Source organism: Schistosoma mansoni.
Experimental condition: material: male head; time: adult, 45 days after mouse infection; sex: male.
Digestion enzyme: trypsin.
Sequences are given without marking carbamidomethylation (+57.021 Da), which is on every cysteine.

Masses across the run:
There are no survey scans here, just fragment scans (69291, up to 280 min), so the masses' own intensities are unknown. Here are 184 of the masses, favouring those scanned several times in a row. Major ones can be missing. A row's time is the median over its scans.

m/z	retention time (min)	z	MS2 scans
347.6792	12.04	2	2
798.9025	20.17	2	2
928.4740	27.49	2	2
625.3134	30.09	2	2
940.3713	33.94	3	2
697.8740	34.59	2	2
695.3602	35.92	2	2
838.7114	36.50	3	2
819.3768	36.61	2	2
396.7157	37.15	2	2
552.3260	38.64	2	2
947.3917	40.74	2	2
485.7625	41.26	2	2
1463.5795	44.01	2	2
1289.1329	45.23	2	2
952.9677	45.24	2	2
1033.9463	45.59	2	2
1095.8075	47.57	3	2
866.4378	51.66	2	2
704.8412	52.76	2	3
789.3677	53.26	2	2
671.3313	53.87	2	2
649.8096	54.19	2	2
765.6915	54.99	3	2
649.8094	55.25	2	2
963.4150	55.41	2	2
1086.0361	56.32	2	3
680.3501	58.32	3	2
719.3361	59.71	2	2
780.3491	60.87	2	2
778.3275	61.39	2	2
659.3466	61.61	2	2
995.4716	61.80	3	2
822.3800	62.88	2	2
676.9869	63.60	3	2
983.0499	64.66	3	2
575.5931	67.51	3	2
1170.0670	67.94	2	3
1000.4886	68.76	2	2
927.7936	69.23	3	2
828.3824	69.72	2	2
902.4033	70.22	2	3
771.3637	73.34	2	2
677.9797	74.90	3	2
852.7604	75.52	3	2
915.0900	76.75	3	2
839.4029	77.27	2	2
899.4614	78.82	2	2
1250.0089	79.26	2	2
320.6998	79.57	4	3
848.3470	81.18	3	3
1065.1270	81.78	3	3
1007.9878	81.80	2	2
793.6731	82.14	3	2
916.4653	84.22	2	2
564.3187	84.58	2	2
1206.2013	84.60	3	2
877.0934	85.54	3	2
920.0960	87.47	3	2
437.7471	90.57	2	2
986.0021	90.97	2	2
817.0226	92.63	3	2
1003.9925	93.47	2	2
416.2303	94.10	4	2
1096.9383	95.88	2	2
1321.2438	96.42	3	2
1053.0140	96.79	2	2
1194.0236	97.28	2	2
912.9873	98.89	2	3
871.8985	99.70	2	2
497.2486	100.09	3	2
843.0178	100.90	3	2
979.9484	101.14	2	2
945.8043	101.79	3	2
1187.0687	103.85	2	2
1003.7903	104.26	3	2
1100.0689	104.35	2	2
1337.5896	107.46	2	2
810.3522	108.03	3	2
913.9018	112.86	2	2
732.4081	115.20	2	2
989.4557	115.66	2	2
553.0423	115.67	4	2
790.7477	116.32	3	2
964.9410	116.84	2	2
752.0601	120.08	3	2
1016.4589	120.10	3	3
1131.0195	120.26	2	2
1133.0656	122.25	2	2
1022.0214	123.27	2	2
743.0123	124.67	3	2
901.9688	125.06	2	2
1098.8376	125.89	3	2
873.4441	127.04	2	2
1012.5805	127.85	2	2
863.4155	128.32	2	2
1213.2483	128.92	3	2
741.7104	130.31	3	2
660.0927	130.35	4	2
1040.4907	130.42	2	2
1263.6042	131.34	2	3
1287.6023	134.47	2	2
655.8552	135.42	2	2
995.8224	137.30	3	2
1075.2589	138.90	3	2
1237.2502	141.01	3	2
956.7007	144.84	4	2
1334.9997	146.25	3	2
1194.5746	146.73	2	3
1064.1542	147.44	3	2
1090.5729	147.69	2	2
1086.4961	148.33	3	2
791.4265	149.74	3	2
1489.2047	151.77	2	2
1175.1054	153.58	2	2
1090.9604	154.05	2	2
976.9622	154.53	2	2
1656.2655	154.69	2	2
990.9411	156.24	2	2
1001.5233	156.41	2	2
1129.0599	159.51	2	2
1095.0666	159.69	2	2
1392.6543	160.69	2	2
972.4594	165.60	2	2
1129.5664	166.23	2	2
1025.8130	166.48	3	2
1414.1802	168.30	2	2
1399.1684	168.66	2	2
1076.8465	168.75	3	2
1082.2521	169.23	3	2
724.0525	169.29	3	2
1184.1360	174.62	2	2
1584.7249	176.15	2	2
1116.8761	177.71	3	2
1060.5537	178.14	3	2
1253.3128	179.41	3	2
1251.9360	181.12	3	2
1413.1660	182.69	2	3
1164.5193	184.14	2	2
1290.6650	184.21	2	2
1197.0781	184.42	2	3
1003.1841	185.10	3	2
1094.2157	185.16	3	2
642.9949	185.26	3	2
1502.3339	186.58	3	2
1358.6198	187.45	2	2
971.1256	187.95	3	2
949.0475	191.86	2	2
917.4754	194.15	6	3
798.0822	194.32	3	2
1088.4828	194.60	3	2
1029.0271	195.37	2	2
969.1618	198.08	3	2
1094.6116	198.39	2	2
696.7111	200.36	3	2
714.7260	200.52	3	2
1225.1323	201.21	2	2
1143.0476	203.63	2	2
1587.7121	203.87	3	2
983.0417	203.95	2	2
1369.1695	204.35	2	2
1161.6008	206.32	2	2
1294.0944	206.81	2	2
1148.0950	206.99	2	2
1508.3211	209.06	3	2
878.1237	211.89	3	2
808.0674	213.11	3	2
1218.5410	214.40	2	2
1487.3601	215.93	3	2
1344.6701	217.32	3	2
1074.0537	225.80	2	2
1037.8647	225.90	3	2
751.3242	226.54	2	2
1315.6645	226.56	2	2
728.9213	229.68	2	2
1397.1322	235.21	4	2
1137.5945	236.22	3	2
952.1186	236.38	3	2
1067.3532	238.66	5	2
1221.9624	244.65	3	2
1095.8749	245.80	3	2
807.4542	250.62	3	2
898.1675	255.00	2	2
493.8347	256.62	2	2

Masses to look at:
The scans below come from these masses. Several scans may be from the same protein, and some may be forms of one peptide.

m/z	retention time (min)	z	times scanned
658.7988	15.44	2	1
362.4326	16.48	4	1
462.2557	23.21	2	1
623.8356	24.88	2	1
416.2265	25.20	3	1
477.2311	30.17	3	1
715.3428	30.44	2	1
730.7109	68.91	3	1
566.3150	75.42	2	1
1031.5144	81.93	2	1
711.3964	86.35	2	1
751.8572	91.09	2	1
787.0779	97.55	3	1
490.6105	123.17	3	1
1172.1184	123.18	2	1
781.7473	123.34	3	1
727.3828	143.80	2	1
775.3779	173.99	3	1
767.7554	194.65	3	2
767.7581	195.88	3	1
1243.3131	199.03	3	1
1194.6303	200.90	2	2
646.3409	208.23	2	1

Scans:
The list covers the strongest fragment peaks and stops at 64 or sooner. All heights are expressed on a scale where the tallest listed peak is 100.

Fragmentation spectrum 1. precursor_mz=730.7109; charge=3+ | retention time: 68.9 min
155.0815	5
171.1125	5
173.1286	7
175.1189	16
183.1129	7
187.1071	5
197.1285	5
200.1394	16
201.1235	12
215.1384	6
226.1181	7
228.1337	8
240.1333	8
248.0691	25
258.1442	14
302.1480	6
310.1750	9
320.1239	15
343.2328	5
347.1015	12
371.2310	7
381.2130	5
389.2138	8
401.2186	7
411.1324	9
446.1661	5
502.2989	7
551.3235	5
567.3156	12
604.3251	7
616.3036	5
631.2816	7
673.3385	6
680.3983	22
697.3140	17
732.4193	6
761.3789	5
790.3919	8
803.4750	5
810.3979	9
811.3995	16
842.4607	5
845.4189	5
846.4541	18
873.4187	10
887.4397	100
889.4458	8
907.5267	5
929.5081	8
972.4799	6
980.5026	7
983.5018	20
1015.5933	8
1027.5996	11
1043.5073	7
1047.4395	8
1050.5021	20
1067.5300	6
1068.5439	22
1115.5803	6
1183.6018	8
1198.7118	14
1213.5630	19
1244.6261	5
Putative IDs: {"KVCGEVSDGDKPGFVIINQK": "good"}
Assigned peaks: 258.1442 (y2-NH3+), 389.2138 (y3+), 502.2989 (y4+), 673.3385 (b6+), 1015.5933 (y9+), 1047.4395 (b10+)
Probable second peptide in the scan: SCYYPGECVVAR, 2+, precursor 730.82. Ions: 175.1189 (y1+), 248.0691 (b2+), 411.1324 (b3+), 604.3251 (y5+), 790.3919 (y7+), 887.4397 (y8+), 1050.5021 (y9+), 1213.5630 (y10+)

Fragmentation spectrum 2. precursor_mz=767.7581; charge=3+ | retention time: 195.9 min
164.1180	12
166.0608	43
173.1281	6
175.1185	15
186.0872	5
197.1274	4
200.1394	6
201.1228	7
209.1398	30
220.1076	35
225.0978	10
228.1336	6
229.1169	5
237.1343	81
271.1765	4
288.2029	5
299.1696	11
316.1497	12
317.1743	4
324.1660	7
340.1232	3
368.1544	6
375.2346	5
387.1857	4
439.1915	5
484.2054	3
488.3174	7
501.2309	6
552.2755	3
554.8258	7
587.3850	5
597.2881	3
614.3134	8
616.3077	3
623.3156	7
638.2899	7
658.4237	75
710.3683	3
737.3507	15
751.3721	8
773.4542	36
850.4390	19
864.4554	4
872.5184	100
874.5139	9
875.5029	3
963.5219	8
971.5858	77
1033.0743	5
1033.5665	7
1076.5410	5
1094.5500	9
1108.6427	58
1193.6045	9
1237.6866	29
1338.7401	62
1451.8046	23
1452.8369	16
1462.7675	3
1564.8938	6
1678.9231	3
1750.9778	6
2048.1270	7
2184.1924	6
Putative IDs: {"VHSDLANLLTEHVVDAVLSIR": "firm"}
Assigned peaks: 173.1281 (LS-CO internal), 175.1185 (y1+), 186.0872 (AN internal), 200.1394 (NL-CO internal), 201.1228 (LS internal), 209.1398 (a2+), 225.0978 (HS internal), 228.1336 (NL internal), 229.1169 (DL internal), 237.1343 (b2+), 271.1765 (y2-NH3+), 288.2029 (y2+), 299.1696 (LAN internal), 316.1497 (SDL internal), 324.1660 (b3+), 340.1232 (HSD internal), 368.1544 (TEH internal), 375.2346 (y3+), 387.1857 (SDLA internal), 439.1915 (b4+), 488.3174 (y4+), 552.2755 (b5+), 554.8258 (y10++), 587.3850 (y5+), 623.3156 (b6+), 658.4237 (y6+), 737.3507 (b7+), 773.4542 (y7+), 850.4390 (b8+), 872.5184 (y8+), 875.5029 (y16++), 963.5219 (b9+), 971.5858 (y9+), 1033.0743 (y19++), 1108.6427 (y10+), 1193.6045 (b11+), 1237.6866 (y11+), 1338.7401 (y12+), 1451.8046 (y13+), 1564.8938 (y14+), 2184.1924 (y20-H2O+)

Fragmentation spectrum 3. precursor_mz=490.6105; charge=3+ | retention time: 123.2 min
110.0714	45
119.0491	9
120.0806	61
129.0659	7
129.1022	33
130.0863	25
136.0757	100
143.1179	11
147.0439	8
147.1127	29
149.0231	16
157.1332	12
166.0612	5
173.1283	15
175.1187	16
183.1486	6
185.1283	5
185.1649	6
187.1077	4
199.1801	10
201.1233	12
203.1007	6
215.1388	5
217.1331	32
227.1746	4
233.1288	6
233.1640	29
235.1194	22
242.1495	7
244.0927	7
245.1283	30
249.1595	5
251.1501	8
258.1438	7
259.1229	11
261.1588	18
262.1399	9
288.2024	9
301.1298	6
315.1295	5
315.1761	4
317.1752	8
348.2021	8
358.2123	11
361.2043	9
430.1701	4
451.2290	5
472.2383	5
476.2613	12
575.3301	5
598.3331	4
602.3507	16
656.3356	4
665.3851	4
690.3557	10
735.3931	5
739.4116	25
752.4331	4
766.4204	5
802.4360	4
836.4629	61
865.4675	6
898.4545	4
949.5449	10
Putative IDs: {"YPFILPHLQVDK": "firm"}
Assigned peaks: 110.0714 (H immonium), 120.0806 (F immonium), 129.1022 (y1-H2O+), 130.0863 (y1-NH3+), 136.0757 (Y immonium), 147.1127 (y1+), 199.1801 (IL-CO internal), 217.1331 (PF-CO internal), 227.1746 (IL internal), 233.1288 (a2+), 233.1640 (FI-CO internal), 235.1194 (PH internal), 242.1495 (LQ internal), 245.1283 (PF internal), 251.1501 (HL internal), 261.1588 (FI internal), 262.1399 (y2+), 348.2021 (LPH internal), 358.2123 (PFI internal), 361.2043 (y3+), 472.2383 (y4-NH3+), 476.2613 (PHLQ internal), 575.3301 (PHLQV internal), 602.3507 (y5+), 690.3557 (PHLQVD internal), 739.4116 (y6+), 836.4629 (y7+), 949.5449 (y8+)

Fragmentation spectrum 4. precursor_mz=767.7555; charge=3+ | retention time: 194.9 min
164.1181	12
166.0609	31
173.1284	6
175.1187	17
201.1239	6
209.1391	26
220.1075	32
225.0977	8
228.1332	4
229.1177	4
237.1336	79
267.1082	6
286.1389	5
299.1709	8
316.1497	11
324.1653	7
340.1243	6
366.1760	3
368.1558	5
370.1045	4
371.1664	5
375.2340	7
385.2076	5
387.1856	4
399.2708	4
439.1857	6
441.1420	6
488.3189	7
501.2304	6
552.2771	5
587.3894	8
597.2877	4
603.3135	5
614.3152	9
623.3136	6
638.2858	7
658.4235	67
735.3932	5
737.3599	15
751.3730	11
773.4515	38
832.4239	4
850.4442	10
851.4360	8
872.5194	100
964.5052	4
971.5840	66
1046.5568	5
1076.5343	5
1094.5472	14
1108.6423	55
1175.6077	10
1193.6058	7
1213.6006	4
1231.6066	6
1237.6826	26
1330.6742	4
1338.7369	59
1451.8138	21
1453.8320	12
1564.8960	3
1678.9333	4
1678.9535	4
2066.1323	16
The same precursor as scan 2. Shared peaks include that scan's y7+, y8+, y9+, y10+, y11+, y12+, y13+ and y14+.
Putative IDs: {"VHSDLANLLTEHVVDAVLSIR": "firm"}
Assigned peaks: 173.1284 (LS-CO internal), 175.1187 (y1+), 201.1239 (LS internal), 209.1391 (a2+), 225.0977 (HS internal), 228.1332 (NL internal), 229.1177 (DL internal), 237.1336 (b2+), 267.1082 (EH internal), 286.1389 (VDA internal), 299.1709 (LAN internal), 316.1497 (SDL internal), 324.1653 (b3+), 340.1243 (HSD internal), 366.1760 (EHV internal), 368.1558 (TEH internal), 375.2340 (y3+), 385.2076 (VVDA internal), 387.1856 (SDLA internal), 439.1857 (b4+), 488.3189 (y4+), 552.2771 (b5+), 587.3894 (y5+), 623.3136 (b6+), 658.4235 (y6+), 737.3599 (b7+), 773.4515 (y7+), 832.4239 (b8-H2O+), 850.4442 (b8+), 872.5194 (y8+), 971.5840 (y9+), 1046.5568 (b10-H2O+), 1108.6423 (y10+), 1175.6077 (b11-H2O+), 1193.6058 (b11+), 1237.6826 (y11+), 1330.6742 (b12+), 1338.7369 (y12+), 1451.8138 (y13+), 1564.8960 (y14+), 1678.9535 (y15+)

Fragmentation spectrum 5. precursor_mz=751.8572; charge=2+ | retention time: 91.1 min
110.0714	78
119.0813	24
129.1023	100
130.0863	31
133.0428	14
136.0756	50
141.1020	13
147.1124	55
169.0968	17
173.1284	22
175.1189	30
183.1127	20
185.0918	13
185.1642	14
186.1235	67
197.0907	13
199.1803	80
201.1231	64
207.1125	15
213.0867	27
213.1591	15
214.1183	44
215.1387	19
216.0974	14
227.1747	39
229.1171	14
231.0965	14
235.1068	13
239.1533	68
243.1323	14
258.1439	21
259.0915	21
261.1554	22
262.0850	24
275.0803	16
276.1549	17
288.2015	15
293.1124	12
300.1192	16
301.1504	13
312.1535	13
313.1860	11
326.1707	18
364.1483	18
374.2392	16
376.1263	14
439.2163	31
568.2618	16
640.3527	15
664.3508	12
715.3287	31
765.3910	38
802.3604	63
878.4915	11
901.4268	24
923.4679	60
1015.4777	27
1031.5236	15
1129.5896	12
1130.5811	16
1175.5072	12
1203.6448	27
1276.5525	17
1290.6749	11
Putative IDs: {"ILTCNVSFEYEK": "firm"}
Assigned peaks: 129.1023 (y1-H2O+), 130.0863 (y1-NH3+), 133.0428 (C(cam) immonium), 136.0756 (Y immonium), 147.1124 (y1+), 199.1803 (a2+), 227.1747 (b2+), 258.1439 (y2-H2O+), 276.1549 (y2+), 301.1504 (NVS internal), 364.1483 (SFE internal), 376.1263 (TCN internal), 439.2163 (y3+), 568.2618 (y4+), 715.3287 (y5+), 802.3604 (y6+), 901.4268 (y7+), 1015.4777 (y8+), 1175.5072 (y9+), 1276.5525 (y10+)

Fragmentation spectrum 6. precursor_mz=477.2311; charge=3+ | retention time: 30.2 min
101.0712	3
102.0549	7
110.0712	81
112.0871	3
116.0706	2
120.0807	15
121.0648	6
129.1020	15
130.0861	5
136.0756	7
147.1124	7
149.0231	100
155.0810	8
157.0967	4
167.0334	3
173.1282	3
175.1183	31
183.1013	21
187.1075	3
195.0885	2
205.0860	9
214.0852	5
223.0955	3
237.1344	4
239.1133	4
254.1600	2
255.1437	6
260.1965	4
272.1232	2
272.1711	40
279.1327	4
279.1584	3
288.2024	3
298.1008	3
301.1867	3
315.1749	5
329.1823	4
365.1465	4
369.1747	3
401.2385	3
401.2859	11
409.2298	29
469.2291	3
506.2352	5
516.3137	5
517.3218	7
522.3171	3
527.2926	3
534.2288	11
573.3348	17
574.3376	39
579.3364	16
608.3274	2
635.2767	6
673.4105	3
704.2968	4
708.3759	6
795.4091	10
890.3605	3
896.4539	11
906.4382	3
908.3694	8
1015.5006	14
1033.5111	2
Putative IDs: {"(pyro)-QADVHTSEGLHPR": "firm"}
Assigned peaks: 101.0712 (Q immonium), 102.0549 (E immonium), 110.0712 (H immonium), 112.0871 (R-NH3 immonium), 155.0810 (a2+), 175.1183 (y1+), 237.1344 (VH internal), 239.1133 (HT internal), 254.1600 (y2-H2O+), 255.1437 (y2-NH3+), 272.1711 (y2+), 298.1008 (b3+), 409.2298 (y3+), 506.2352 (a5+), 522.3171 (y4+), 534.2288 (b5+), 579.3364 (y5+), 635.2767 (b6+), 704.2968 (b7-H2O+), 708.3759 (y6+), 795.4091 (y7+), 890.3605 (b9-H2O+), 896.4539 (y8+), 908.3694 (b9+), 1015.5006 (y9-H2O+), 1033.5111 (y9+)

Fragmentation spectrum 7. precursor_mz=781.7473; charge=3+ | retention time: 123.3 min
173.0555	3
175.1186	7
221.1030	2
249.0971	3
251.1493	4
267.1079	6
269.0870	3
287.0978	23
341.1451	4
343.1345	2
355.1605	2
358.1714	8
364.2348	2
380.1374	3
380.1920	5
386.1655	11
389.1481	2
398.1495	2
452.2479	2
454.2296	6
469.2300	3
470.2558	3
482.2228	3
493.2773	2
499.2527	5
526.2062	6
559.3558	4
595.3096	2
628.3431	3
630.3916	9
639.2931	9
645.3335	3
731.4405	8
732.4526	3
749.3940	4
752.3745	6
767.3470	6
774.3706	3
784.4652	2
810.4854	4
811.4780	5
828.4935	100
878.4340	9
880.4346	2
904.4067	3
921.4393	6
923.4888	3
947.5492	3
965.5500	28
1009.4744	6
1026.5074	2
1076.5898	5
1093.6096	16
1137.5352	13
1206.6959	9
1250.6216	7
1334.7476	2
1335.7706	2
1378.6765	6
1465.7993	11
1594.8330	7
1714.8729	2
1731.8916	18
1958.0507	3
Putative IDs: {"DGNVLLHEMQIQHPTASLIAR": "firm"}
Assigned peaks: 173.0555 (b2+), 175.1186 (y1+), 249.0971 (HE-H2O internal), 251.1493 (LH internal), 267.1079 (HE internal), 269.0870 (b3-H2O+), 287.0978 (b3+), 358.1714 (a4+), 364.2348 (LLH internal), 380.1374 (HEM-H2O internal), 380.1920 (LHE internal), 386.1655 (b4+), 389.1481 (EMQ internal), 398.1495 (HEM internal), 482.2228 (b5-NH3+), 493.2773 (LLHE internal), 499.2527 (b5+), 526.2062 (HEMQ internal), 559.3558 (y5+), 595.3096 (b6-NH3+), 630.3916 (y6+), 731.4405 (y7+), 749.3940 (b7+), 810.4854 (y8-H2O+), 828.4935 (y8+), 878.4340 (b8+), 947.5492 (y9-H2O+), 965.5500 (y9+), 1009.4744 (b9+), 1076.5898 (y10-NH3+), 1093.6096 (y10+), 1137.5352 (b10+), 1206.6959 (y11+), 1250.6216 (b11+), 1334.7476 (y12+), 1378.6765 (b12+), 1465.7993 (y13+), 1594.8330 (y14+), 1714.8729 (y15-NH3+), 1731.8916 (y15+), 1958.0507 (y17+)

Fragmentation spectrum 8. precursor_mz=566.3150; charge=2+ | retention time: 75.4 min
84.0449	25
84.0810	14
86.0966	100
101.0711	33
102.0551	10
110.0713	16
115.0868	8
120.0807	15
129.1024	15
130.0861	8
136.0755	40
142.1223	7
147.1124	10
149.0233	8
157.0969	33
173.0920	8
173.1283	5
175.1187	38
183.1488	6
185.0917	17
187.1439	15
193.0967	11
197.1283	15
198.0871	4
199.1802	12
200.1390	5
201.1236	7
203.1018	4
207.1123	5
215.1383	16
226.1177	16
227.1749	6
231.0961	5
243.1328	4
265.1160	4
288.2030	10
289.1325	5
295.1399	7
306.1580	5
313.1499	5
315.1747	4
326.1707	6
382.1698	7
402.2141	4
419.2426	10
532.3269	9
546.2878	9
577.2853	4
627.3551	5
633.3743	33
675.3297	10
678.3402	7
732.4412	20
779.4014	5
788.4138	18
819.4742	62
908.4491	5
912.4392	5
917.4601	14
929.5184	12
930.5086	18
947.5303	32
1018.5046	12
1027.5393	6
Putative IDs: {"SPQSVTLLMR": "firm"}
Assigned peaks: 84.0449 (Q-NH3 immonium), 86.0966 (L/I immonium), 101.0711 (Q immonium), 157.0969 (a2+), 173.1283 (VT-CO internal), 175.1187 (y1+), 185.0917 (b2+), 187.1439 (TL-CO internal), 197.1283 (TL-H2O internal), 199.1802 (LL-CO internal), 201.1236 (VT internal), 215.1383 (TL internal), 226.1177 (PQ internal), 227.1749 (LL internal), 289.1325 (y2-NH3+), 295.1399 (b3-H2O+), 306.1580 (y2+), 313.1499 (b3+), 382.1698 (b4-H2O+), 402.2141 (y3-NH3+), 419.2426 (y3+), 532.3269 (y4+), 633.3743 (y5+), 732.4412 (y6+), 819.4742 (y7+), 929.5184 (y8-H2O+), 930.5086 (y8-NH3+), 947.5303 (y8+)

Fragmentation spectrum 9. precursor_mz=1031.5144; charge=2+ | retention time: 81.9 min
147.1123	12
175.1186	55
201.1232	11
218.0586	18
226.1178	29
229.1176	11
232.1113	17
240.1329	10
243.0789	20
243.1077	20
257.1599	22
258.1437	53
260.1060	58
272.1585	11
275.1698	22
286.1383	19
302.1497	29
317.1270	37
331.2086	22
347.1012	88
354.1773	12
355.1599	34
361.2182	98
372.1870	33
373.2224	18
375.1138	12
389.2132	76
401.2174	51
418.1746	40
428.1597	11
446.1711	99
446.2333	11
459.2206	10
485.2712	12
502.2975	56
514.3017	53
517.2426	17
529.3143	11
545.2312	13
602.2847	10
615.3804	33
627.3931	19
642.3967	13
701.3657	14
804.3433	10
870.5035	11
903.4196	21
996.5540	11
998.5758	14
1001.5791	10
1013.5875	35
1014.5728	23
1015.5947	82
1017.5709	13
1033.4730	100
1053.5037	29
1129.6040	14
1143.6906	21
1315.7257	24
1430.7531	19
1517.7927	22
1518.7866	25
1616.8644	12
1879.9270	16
Relative to scan 1, this peptide measures about 128.10 Da lighter. Shared peaks include that scan's y3+, y4+ and y9+. Shifted by that mass: that scan's b6+ to 545.2312 (b5+ here).
Putative IDs: {"VCGEVSDGDKPGFVIINQK": "firm"}
Assigned peaks: 147.1123 (y1+), 232.1113 (a2+), 257.1599 (y2-H2O+), 258.1437 (y2-NH3+), 260.1060 (b2+), 275.1698 (y2+), 286.1383 (GEV internal), 302.1497 (PGF internal), 317.1270 (b3+), 347.1012 (CGE internal), 372.1870 (y3-NH3+), 375.1138 (SDGD internal), 389.2132 (y3+), 401.2174 (PGFV internal), 418.1746 (a4+), 428.1597 (b4-H2O+), 446.1711 (b4+), 485.2712 (y4-NH3+), 502.2975 (y4+), 514.3017 (PGFVI internal), 517.2426 (a5+), 545.2312 (b5+), 615.3804 (y5+), 998.5758 (y9-NH3+), 1015.5947 (y9+), 1143.6906 (y10+), 1315.7257 (y12+), 1430.7531 (y13+), 1517.7927 (y14+), 1518.7866 (y14+ isotope), 1616.8644 (y15+)

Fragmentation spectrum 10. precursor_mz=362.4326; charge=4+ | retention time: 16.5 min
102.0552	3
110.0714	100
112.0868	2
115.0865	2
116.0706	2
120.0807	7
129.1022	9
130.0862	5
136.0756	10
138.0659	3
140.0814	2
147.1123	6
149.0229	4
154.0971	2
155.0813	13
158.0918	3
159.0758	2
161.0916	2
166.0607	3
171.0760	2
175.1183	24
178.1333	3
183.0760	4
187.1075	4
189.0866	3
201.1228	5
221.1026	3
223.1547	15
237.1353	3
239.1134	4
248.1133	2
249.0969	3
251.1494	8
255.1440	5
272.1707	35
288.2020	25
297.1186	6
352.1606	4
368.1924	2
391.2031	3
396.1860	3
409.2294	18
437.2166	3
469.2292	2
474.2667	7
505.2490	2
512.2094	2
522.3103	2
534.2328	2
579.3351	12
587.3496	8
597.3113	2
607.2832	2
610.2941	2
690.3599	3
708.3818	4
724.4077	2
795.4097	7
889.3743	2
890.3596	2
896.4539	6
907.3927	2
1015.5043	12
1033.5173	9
Relative to scan 6, the neutral mass is about 17.03 Da heavier. Shared peaks include that scan's y2+, y3+, y4+, y5+, y6+, y7+, y8+ and y9+.
Putative IDs: {"QADVHTSEGLHPR": "firm"}
Assigned peaks: 102.0552 (E immonium), 110.0714 (H immonium), 112.0868 (R-NH3 immonium), 158.0918 (y1-NH3+), 161.0916 (TS-CO internal), 171.0760 (TS-H2O internal), 175.1183 (y1+), 183.0760 (b2-NH3+), 189.0866 (TS internal), 221.1026 (HT-H2O internal), 223.1547 (LH-CO internal), 237.1353 (VH internal), 239.1134 (HT internal), 251.1494 (LH internal), 255.1440 (y2-NH3+), 272.1707 (y2+), 297.1186 (b3-H2O+), 352.1606 (DVH internal), 396.1860 (b4-H2O+), 409.2294 (y3+), 437.2166 (EGLH internal), 522.3103 (y4+), 534.2328 (b5-NH3+), 579.3351 (y5+), 690.3599 (y6-H2O+), 708.3818 (y6+), 795.4097 (y7+), 896.4539 (y8+), 907.3927 (b9-H2O+), 1015.5043 (y9-H2O+), 1033.5173 (y9+)

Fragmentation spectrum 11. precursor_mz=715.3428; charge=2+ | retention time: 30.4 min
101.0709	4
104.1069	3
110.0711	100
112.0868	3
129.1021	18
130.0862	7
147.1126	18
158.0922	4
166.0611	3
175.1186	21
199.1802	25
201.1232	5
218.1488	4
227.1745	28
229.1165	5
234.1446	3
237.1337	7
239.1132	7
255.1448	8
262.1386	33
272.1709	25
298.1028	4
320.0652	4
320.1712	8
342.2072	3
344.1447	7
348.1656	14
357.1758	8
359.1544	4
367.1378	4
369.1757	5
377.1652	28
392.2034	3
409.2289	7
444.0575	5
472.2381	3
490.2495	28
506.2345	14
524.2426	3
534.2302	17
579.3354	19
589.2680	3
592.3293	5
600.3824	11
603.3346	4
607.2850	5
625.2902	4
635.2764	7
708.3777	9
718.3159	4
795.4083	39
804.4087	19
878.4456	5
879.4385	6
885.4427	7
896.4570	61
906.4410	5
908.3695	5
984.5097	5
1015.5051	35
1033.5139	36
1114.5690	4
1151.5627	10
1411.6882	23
The same neutral mass as scan 6, in a different charge state and at about the same time. Recurring here: that scan's y1+, y2+, y3+, y5+, y6+, y7+, y8+ and y9+.
Putative IDs: {"(pyro)-QADVHTSEGLHPR": "firm"}
Assigned peaks: 101.0709 (Q immonium), 110.0711 (H immonium), 112.0868 (R-NH3 immonium), 158.0922 (y1-NH3+), 175.1186 (y1+), 237.1337 (VH internal), 239.1132 (HT internal), 255.1448 (y2-NH3+), 272.1709 (y2+), 298.1028 (b3+), 392.2034 (y3-NH3+), 409.2289 (y3+), 506.2345 (a5+), 534.2302 (b5+), 579.3354 (y5+), 607.2850 (a6+), 635.2764 (b6+), 708.3777 (y6+), 795.4083 (y7+), 878.4456 (y8-H2O+), 896.4570 (y8+), 908.3695 (b9+), 1015.5051 (y9-H2O+), 1033.5139 (y9+), 1114.5690 (y10-H2O+)

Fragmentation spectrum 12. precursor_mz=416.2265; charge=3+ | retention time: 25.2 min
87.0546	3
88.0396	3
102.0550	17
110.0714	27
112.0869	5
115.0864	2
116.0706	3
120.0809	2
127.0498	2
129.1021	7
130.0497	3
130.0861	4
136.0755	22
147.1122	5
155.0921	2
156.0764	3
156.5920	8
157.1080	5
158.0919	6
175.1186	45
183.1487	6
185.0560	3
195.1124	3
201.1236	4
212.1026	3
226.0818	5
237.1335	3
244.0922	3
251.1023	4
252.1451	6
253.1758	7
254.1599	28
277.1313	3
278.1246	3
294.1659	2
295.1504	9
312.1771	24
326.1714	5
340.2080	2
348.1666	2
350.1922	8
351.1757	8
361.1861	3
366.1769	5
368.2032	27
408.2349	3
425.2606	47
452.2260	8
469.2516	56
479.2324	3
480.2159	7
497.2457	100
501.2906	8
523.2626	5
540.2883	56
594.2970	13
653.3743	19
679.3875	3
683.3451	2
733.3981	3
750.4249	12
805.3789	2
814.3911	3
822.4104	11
Putative IDs: {"RPNEPLDLHR": "firm"}
Assigned peaks: 87.0546 (N immonium), 88.0396 (D immonium), 102.0550 (E immonium), 110.0714 (H immonium), 112.0869 (R-NH3 immonium), 156.5920 (y2++), 157.1080 (y1-H2O+), 158.0919 (y1-NH3+), 175.1186 (y1+), 212.1026 (PN internal), 226.0818 (NE-H2O internal), 237.1335 (b2-NH3+), 244.0922 (NE internal), 254.1599 (b2+), 294.1659 (y2-H2O+), 295.1504 (y2-NH3+), 312.1771 (y2+), 326.1714 (PLD internal), 340.2080 (a3+), 350.1922 (b3-H2O+), 351.1757 (b3-NH3+), 366.1769 (DLH internal), 368.2032 (b3+), 408.2349 (y3-NH3+), 425.2606 (y3+), 469.2516 (a4+), 479.2324 (b4-H2O+), 480.2159 (b4-NH3+), 497.2457 (b4+), 523.2626 (y4-NH3+), 540.2883 (y4+), 594.2970 (b5+), 653.3743 (y5+), 733.3981 (y6-NH3+), 750.4249 (y6+), 805.3789 (b7-NH3+), 822.4104 (b7+)

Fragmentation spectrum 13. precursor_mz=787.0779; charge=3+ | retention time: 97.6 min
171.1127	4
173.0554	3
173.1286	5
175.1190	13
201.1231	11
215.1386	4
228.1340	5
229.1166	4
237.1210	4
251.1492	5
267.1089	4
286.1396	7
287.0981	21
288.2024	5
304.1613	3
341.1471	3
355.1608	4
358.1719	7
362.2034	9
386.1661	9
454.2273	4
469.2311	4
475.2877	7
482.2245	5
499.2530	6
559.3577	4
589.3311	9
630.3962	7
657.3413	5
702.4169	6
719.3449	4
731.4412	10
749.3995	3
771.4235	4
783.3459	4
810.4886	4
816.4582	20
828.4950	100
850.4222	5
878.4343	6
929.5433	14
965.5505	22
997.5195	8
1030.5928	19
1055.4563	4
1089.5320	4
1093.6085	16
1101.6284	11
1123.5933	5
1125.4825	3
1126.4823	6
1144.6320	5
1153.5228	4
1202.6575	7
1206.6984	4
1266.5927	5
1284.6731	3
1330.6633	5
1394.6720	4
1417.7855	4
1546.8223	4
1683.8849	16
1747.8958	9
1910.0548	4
Against scan 7, this peptide measures about 15.99 Da heavier. Recurring here: scan 7's y1+, y5+, y6+, y7+, y8+, y9+, y10+ and y11+. Shifted by that mass: that scan's b10+ to 1153.5228, b12+ to 1394.6720, y15+ to 1747.8958.
Putative IDs: {"DGNVLLHEM(ox)QIQHPTASLIAR": "firm"}
Assigned peaks: 173.0554 (b2+), 173.1286 (SL-CO internal), 175.1190 (y1+), 201.1231 (SL internal), 251.1492 (LH internal), 267.1089 (HE internal), 287.0981 (b3+), 358.1719 (a4+), 386.1661 (b4+), 482.2245 (b5-NH3+), 499.2530 (b5+), 559.3577 (y5+), 630.3962 (y6+), 731.4412 (y7+), 749.3995 (b7+), 810.4886 (y8-H2O+), 828.4950 (y8+), 878.4343 (b8+), 965.5505 (y9+), 1089.5320 (b10-CH4SO+), 1093.6085 (y10+), 1153.5228 (b10+), 1206.6984 (y11+), 1394.6720 (b12+), 1417.7855 (y13-CH4SO+), 1683.8849 (y15-CH4SO+), 1747.8958 (y15+), 1910.0548 (y17-CH4SO+)

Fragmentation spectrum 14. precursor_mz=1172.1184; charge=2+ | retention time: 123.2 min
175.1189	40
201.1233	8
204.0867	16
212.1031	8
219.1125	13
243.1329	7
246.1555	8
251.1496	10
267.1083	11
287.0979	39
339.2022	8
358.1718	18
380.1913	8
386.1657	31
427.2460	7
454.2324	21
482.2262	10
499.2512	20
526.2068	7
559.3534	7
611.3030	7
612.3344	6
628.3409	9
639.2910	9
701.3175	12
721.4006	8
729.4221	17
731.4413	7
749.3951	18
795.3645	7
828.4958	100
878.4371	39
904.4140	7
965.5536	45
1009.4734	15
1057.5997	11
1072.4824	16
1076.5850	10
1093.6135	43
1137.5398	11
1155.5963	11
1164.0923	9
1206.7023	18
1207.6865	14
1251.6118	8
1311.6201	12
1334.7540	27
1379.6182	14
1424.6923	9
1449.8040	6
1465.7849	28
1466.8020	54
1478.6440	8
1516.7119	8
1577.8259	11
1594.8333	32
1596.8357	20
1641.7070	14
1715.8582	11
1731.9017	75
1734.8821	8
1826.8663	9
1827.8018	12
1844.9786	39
The same neutral mass as scan 7, at another charge and at about the same time. Shared peaks include that scan's y8+, y9+, y10+, y11+, y12+, y13+, y14+ and y15+.
Putative IDs: {"DGNVLLHEMQIQHPTASLIAR": "firm"}
Assigned peaks: 175.1189 (y1+), 201.1233 (SL internal), 246.1555 (y2+), 251.1496 (LH internal), 267.1083 (HE internal), 287.0979 (b3+), 358.1718 (a4+), 380.1913 (LHE internal), 386.1657 (b4+), 482.2262 (b5-NH3+), 499.2512 (b5+), 526.2068 (HEMQ internal), 559.3534 (y5+), 612.3344 (b6+), 721.4006 (a7+), 731.4413 (y7+), 749.3951 (b7+), 828.4958 (y8+), 878.4371 (b8+), 965.5536 (y9+), 1009.4734 (b9+), 1076.5850 (y10-NH3+), 1093.6135 (y10+), 1137.5398 (b10+), 1206.7023 (y11+), 1334.7540 (y12+), 1465.7849 (y13+), 1577.8259 (y14-NH3+), 1594.8333 (y14+), 1731.9017 (y15+), 1844.9786 (y16+)

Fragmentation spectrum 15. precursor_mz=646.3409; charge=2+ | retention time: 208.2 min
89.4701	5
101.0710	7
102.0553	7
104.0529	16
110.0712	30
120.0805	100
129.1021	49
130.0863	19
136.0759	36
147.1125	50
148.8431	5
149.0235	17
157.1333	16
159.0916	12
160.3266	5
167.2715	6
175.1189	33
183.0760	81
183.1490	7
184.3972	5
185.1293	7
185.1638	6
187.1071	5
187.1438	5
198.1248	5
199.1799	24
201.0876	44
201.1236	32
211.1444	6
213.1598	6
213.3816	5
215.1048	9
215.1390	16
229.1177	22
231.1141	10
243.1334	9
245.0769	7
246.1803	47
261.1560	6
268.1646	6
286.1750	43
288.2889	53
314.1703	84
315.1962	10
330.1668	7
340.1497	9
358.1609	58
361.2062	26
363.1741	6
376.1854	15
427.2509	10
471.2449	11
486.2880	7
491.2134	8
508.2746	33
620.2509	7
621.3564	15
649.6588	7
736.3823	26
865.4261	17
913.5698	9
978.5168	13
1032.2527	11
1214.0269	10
Putative IDs: {"(ac)-SALLEDIFDVK": "firm"}
Assigned peaks: 102.0553 (a1+), 120.0805 (F immonium), 129.1021 (y1-H2O+), 130.0863 (y1-NH3+), 147.1125 (y1+), 157.1333 (AL-CO internal), 183.0760 (b2-H2O+), 185.1293 (AL internal), 201.0876 (b2+), 201.1236 (DI-CO internal), 215.1390 (LE-CO internal), 229.1177 (DI internal), 243.1334 (LE internal), 245.0769 (ED internal), 246.1803 (y2+), 286.1750 (a3+), 314.1703 (b3+), 340.1497 (LED-H2O internal), 358.1609 (LED internal), 361.2062 (y3+), 376.1854 (DIF internal), 427.2509 (b4+), 471.2449 (LLED internal), 491.2134 (DIFD internal), 508.2746 (y4+), 621.3564 (y5+), 736.3823 (y6+), 865.4261 (y7+), 978.5168 (y8+)

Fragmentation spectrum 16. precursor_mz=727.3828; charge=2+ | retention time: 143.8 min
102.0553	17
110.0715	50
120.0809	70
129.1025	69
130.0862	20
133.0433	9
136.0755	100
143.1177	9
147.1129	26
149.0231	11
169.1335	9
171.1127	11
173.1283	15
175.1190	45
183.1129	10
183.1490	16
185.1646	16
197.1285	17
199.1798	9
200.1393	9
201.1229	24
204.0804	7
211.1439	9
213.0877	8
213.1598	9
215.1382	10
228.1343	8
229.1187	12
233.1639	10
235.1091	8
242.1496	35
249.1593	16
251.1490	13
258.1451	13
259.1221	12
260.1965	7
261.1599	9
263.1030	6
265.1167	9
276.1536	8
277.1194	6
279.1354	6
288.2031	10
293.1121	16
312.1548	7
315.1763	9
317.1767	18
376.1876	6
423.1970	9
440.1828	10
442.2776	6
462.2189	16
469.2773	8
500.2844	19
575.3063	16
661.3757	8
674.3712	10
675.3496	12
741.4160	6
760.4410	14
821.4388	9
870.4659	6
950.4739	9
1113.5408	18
Putative IDs: {"AGLVYEFVLGEEK": "firm"}
Assigned peaks: 102.0553 (E immonium), 120.0809 (F immonium), 129.1025 (y1-H2O+), 130.0862 (y1-NH3+), 136.0755 (Y immonium), 147.1129 (y1+), 242.1496 (b3+), 258.1451 (y2-H2O+), 276.1536 (y2+), 376.1876 (EFV internal), 440.1828 (YEF internal), 462.2189 (y4+), 575.3063 (y5+), 674.3712 (y6+), 821.4388 (y7+), 950.4739 (y8+), 1113.5408 (y9+)

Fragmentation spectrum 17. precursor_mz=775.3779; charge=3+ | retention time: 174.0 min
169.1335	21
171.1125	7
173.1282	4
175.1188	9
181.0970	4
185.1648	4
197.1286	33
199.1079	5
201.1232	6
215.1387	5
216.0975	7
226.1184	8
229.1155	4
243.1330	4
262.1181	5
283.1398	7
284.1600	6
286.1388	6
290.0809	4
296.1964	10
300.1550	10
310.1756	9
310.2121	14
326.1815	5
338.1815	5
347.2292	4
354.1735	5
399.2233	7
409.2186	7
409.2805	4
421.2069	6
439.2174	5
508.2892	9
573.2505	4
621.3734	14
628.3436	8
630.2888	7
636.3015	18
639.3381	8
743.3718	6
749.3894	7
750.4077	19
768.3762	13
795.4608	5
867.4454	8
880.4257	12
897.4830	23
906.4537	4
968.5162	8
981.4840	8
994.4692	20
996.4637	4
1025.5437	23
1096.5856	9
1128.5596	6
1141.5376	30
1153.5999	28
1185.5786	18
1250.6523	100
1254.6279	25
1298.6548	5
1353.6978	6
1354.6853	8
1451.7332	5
Putative IDs: {"NTLEDECVIPGAGAFELVAYR": "firm"}
Assigned peaks: 175.1188 (y1+), 216.0975 (b2+), 226.1184 (PGA internal), 283.1398 (PGAG internal), 310.2121 (VIP internal), 338.1815 (y2+), 409.2186 (y3+), 508.2892 (y4+), 573.2505 (b5+), 621.3734 (y5+), 750.4077 (y6+), 867.4454 (y16-H2O++), 897.4830 (y7+), 968.5162 (y8+), 1025.5437 (y9+), 1096.5856 (y10+), 1153.5999 (y11+), 1250.6523 (y12+)
Probable second peptide in the scan: VPVLFNMICESLK, 2+, precursor 775.41. Ions: 197.1286 (b2+), 296.1964 (b3+), 347.2292 (y3+), 409.2805 (b4+), 636.3015 (y5+), 749.3894 (y6+), 880.4257 (y7+), 994.4692 (y8+), 1141.5376 (y9+), 1254.6279 (y10+), 1353.6978 (y11+)

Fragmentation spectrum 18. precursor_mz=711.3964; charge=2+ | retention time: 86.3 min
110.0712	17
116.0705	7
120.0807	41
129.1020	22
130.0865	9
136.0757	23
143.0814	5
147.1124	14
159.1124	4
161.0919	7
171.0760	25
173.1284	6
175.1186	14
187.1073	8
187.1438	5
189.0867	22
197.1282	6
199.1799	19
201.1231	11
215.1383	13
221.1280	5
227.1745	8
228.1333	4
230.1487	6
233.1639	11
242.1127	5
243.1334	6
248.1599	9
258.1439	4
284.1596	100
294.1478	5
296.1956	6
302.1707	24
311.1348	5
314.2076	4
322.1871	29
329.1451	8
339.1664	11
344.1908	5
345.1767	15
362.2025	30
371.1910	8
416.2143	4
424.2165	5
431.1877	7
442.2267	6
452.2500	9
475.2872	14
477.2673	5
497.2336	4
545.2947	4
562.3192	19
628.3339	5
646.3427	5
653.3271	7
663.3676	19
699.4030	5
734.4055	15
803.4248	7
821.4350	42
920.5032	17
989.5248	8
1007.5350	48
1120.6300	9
Putative IDs: {"STLISVSATSLNTK": "firm"}
Assigned peaks: 129.1020 (y1-H2O+), 130.0865 (y1-NH3+), 147.1124 (y1+), 159.1124 (SV-CO internal), 161.0919 (a2+), 171.0760 (b2-H2O+), 173.1284 (IS-CO internal), 187.1073 (SV internal), 187.1438 (TL-CO internal), 189.0867 (b2+), 197.1282 (TL-H2O internal), 199.1799 (LI-CO internal), 201.1231 (IS internal), 215.1383 (TL internal), 227.1745 (LI internal), 228.1333 (LN internal), 230.1487 (y2-H2O+), 248.1599 (y2+), 258.1439 (VSA internal), 284.1596 (b3-H2O+), 296.1956 (LIS-H2O internal), 302.1707 (b3+), 314.2076 (LIS internal), 344.1908 (y3-H2O+), 345.1767 (y3-NH3+), 362.2025 (y3+), 416.2143 (TSLN internal), 475.2872 (y4+), 545.2947 (y5-NH3+), 562.3192 (y5+), 646.3427 (y6-NH3+), 663.3676 (y6+), 734.4055 (y7+), 803.4248 (y8-H2O+), 821.4350 (y8+), 920.5032 (y9+), 989.5248 (y10-H2O+), 1007.5350 (y10+)

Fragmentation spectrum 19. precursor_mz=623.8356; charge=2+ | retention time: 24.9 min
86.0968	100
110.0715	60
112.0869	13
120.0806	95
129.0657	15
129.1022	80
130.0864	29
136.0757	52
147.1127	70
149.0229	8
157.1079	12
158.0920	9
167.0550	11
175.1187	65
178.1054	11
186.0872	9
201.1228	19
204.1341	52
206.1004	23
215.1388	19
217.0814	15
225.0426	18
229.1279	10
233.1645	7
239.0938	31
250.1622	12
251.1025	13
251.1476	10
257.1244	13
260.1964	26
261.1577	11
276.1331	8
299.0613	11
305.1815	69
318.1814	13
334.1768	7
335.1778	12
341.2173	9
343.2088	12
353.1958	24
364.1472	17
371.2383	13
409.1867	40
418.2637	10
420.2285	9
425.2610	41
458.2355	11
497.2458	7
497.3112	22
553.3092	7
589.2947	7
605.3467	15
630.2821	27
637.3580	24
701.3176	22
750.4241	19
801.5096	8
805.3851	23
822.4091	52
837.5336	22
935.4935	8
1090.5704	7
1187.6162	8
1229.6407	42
Same neutral mass as scan 12, in a different charge state and at about the same time. The peaks in common include scan 12's b4+, b7+, y1+, y3+ and y6+.
Putative IDs: {"RPNEPLDLHR": "firm"}
Assigned peaks: 86.0968 (L/I immonium), 110.0715 (H immonium), 112.0869 (R-NH3 immonium), 157.1079 (y1-H2O+), 158.0920 (y1-NH3+), 175.1187 (y1+), 318.1814 (y5-H2O++), 425.2610 (y3+), 497.2458 (b4+), 750.4241 (y6+), 805.3851 (b7-NH3+), 822.4091 (b7+), 935.4935 (b8+), 1090.5704 (y9+)

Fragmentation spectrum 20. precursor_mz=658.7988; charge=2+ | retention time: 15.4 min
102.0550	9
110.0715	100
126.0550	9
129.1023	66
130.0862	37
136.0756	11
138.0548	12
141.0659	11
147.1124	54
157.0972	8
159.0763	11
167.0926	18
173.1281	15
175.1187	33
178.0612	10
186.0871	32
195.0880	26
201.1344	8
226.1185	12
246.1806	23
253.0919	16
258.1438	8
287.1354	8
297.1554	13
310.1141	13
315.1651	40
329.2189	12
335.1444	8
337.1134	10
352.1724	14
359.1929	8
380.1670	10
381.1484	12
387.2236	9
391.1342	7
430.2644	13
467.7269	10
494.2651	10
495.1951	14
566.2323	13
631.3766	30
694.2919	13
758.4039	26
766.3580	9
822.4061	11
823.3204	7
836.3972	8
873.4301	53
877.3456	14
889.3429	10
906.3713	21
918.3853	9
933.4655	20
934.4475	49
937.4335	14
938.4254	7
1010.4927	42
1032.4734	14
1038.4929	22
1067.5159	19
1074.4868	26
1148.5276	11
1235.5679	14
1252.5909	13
Putative IDs: {"NAGHDAQETM(ox)VK": "firm"}
Assigned peaks: 102.0550 (E immonium), 110.0715 (H immonium), 129.1023 (y1-H2O+), 130.0862 (y1-NH3+), 147.1124 (y1+), 186.0871 (b2+), 246.1806 (y2+), 310.1141 (GHD internal), 329.2189 (y3-CH4SO+), 352.1724 (a4+), 380.1670 (b4+), 381.1484 (AGHD internal), 430.2644 (y4-CH4SO+), 494.2651 (y4+), 495.1951 (b5+), 566.2323 (b6+), 694.2919 (b7+), 758.4039 (y7-CH4SO+), 822.4061 (y7+), 873.4301 (y8-CH4SO+), 906.3713 (b9-H2O+), 937.4335 (y8+), 1010.4927 (y9-CH4SO+), 1067.5159 (y10-CH4SO+), 1074.4868 (y9+)

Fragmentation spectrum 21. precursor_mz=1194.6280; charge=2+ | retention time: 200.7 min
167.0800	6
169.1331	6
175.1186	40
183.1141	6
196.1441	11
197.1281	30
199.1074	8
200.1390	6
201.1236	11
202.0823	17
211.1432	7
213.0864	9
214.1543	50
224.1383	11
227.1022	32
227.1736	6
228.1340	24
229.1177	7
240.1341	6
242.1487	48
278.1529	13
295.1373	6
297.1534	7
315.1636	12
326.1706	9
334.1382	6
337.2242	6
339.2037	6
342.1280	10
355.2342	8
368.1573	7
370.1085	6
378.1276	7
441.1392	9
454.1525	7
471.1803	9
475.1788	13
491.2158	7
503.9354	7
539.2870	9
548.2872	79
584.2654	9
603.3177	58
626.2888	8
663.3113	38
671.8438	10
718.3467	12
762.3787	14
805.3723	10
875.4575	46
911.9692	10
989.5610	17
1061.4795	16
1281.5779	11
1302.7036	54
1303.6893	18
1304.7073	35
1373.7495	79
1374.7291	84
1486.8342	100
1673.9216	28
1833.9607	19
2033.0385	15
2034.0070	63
Putative IDs: {"QIINSCSVIASNILLVDEIMR": "good"}
Assigned peaks: 175.1186 (y1+), 200.1390 (IN-CO internal), 202.0823 (NS internal), 214.1543 (a2+), 224.1383 (b2-H2O+), 227.1736 (II internal), 228.1340 (IN internal), 242.1487 (b2+), 297.1534 (INS-H2O internal), 315.1636 (INS internal), 337.2242 (b3-H2O+), 355.2342 (b3+), 539.2870 (b5-NH3+), 548.2872 (y4+), 663.3113 (y5+), 762.3787 (y6+), 875.4575 (y7+), 1302.7036 (y11+), 1373.7495 (y12+), 1486.8342 (y13+), 2034.0070 (y18+)

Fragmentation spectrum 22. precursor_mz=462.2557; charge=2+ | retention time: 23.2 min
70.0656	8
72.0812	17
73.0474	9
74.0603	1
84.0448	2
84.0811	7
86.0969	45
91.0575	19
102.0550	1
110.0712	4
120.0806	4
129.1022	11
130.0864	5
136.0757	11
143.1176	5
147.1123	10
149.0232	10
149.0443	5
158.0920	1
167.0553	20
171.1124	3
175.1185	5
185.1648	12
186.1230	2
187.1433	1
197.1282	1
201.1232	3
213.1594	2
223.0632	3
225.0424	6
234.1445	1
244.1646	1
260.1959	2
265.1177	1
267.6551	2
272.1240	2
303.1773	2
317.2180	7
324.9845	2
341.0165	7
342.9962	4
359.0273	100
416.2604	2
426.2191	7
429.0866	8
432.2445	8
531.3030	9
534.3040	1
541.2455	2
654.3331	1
Putative IDs: {"GLVLDHGGR": "firm"}
Assigned peaks: 72.0812 (V immonium), 86.0969 (L/I immonium), 110.0712 (H immonium), 143.1176 (a2+), 158.0920 (y1-NH3+), 171.1124 (b2+), 175.1185 (y1+), 426.2191 (y4+), 541.2455 (y5+), 654.3331 (y6+)

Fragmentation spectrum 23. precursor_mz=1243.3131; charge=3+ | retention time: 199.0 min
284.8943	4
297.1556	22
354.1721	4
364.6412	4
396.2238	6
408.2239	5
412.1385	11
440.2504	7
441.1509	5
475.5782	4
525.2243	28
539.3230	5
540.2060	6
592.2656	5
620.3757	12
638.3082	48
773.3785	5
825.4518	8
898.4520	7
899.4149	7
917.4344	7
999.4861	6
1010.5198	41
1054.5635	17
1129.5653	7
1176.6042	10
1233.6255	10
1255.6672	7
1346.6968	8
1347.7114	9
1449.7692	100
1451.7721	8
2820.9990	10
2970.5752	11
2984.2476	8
Putative IDs: {"CNHIIPTQLVGIDLTTGEAMIPAQVGVYDNFIVK picked at isotope +1": "good"}
Assigned peaks: 297.1556 (PAQ internal), 396.2238 (PAQV internal), 412.1385 (b3+), 440.2504 (IPTQ internal), 525.2243 (b4+), 540.2060 (YDNF internal), 620.3757 (y5+), 638.3082 (b5+), 898.4520 (y7+), 1054.5635 (y9+), 1176.6042 (b10+), 1233.6255 (b11+), 1449.7692 (y13+)

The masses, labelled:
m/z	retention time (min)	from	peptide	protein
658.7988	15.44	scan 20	NAGHDAQETM(ox)VK	Putative chaperonin containing t-complex protein 1, zeta subunit, tcpz (G4V5L4)
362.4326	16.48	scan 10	QADVHTSEGLHPR	Putative chaperonin containing t-complex protein 1, zeta subunit, tcpz (G4V5L4)
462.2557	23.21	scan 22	GLVLDHGGR	Putative chaperonin containing t-complex protein 1, zeta subunit, tcpz (G4V5L4)
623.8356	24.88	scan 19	RPNEPLDLHR	Putative chaperonin containing t-complex protein 1, zeta subunit, tcpz (G4V5L4)
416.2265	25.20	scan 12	RPNEPLDLHR	Putative chaperonin containing t-complex protein 1, zeta subunit, tcpz (G4V5L4)
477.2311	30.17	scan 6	(pyro)-QADVHTSEGLHPR	Putative chaperonin containing t-complex protein 1, zeta subunit, tcpz (G4V5L4)
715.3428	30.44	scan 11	(pyro)-QADVHTSEGLHPR	Putative chaperonin containing t-complex protein 1, zeta subunit, tcpz (G4V5L4)
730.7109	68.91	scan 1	KVCGEVSDGDKPGFVIINQK	Putative chaperonin containing t-complex protein 1, zeta subunit, tcpz (G4V5L4)
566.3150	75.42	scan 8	SPQSVTLLMR	Putative chaperonin containing t-complex protein 1, zeta subunit, tcpz (G4V5L4)
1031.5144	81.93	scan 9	VCGEVSDGDKPGFVIINQK	Putative chaperonin containing t-complex protein 1, zeta subunit, tcpz (G4V5L4)
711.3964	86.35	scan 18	STLISVSATSLNTK	Putative chaperonin containing t-complex protein 1, zeta subunit, tcpz (G4V5L4)
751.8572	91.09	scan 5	ILTCNVSFEYEK	Putative chaperonin containing t-complex protein 1, zeta subunit, tcpz (G4V5L4)
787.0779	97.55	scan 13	DGNVLLHEM(ox)QIQHPTASLIAR	Putative chaperonin containing t-complex protein 1, zeta subunit, tcpz (G4V5L4)
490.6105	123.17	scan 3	YPFILPHLQVDK	Putative beta-1,4-galactosyltransferase (G4VJK6)
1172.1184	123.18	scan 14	DGNVLLHEMQIQHPTASLIAR	Putative chaperonin containing t-complex protein 1, zeta subunit, tcpz (G4V5L4)
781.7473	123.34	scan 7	DGNVLLHEMQIQHPTASLIAR	Putative chaperonin containing t-complex protein 1, zeta subunit, tcpz (G4V5L4)
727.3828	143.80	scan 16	AGLVYEFVLGEEK	Putative chaperonin containing t-complex protein 1, zeta subunit, tcpz (G4V5L4)
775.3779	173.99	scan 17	NTLEDECVIPGAGAFELVAYR	Putative chaperonin containing t-complex protein 1, zeta subunit, tcpz (G4V5L4)
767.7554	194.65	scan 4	VHSDLANLLTEHVVDAVLSIR	Putative chaperonin containing t-complex protein 1, zeta subunit, tcpz (G4V5L4)
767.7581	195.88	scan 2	VHSDLANLLTEHVVDAVLSIR	Putative chaperonin containing t-complex protein 1, zeta subunit, tcpz (G4V5L4)
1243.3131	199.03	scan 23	CNHIIPTQLVGIDLTTGEAMIPAQVGVYDNFIVK picked at isotope +1	Putative chaperonin containing t-complex protein 1, zeta subunit, tcpz (G4V5L4)
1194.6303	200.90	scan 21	QIINSCSVIASNILLVDEIMR	Putative chaperonin containing t-complex protein 1, zeta subunit, tcpz (G4V5L4)
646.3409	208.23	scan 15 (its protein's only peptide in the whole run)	(ac)-SALLEDIFDVK	DNA-directed RNA polymerases I, II, and III subunit RPABC3 (G4V892) (rests on one peptide)

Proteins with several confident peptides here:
- Scans 1, 2, 4, 5, 6, 7, 8, 9, 10, 11, 12, 13, 14, 16, 17, 18, 19, 20, 21, 22 and 23: 15 peptides of Putative chaperonin containing t-complex protein 1, zeta subunit, tcpz (G4V5L4). These scans cover residues 59-79, 105-117, 149-193, 212-220, 233-244, 283-302, 354-366, 375-384, 407-427, 461-472, 484-517 and 519-539 of its 547 residues.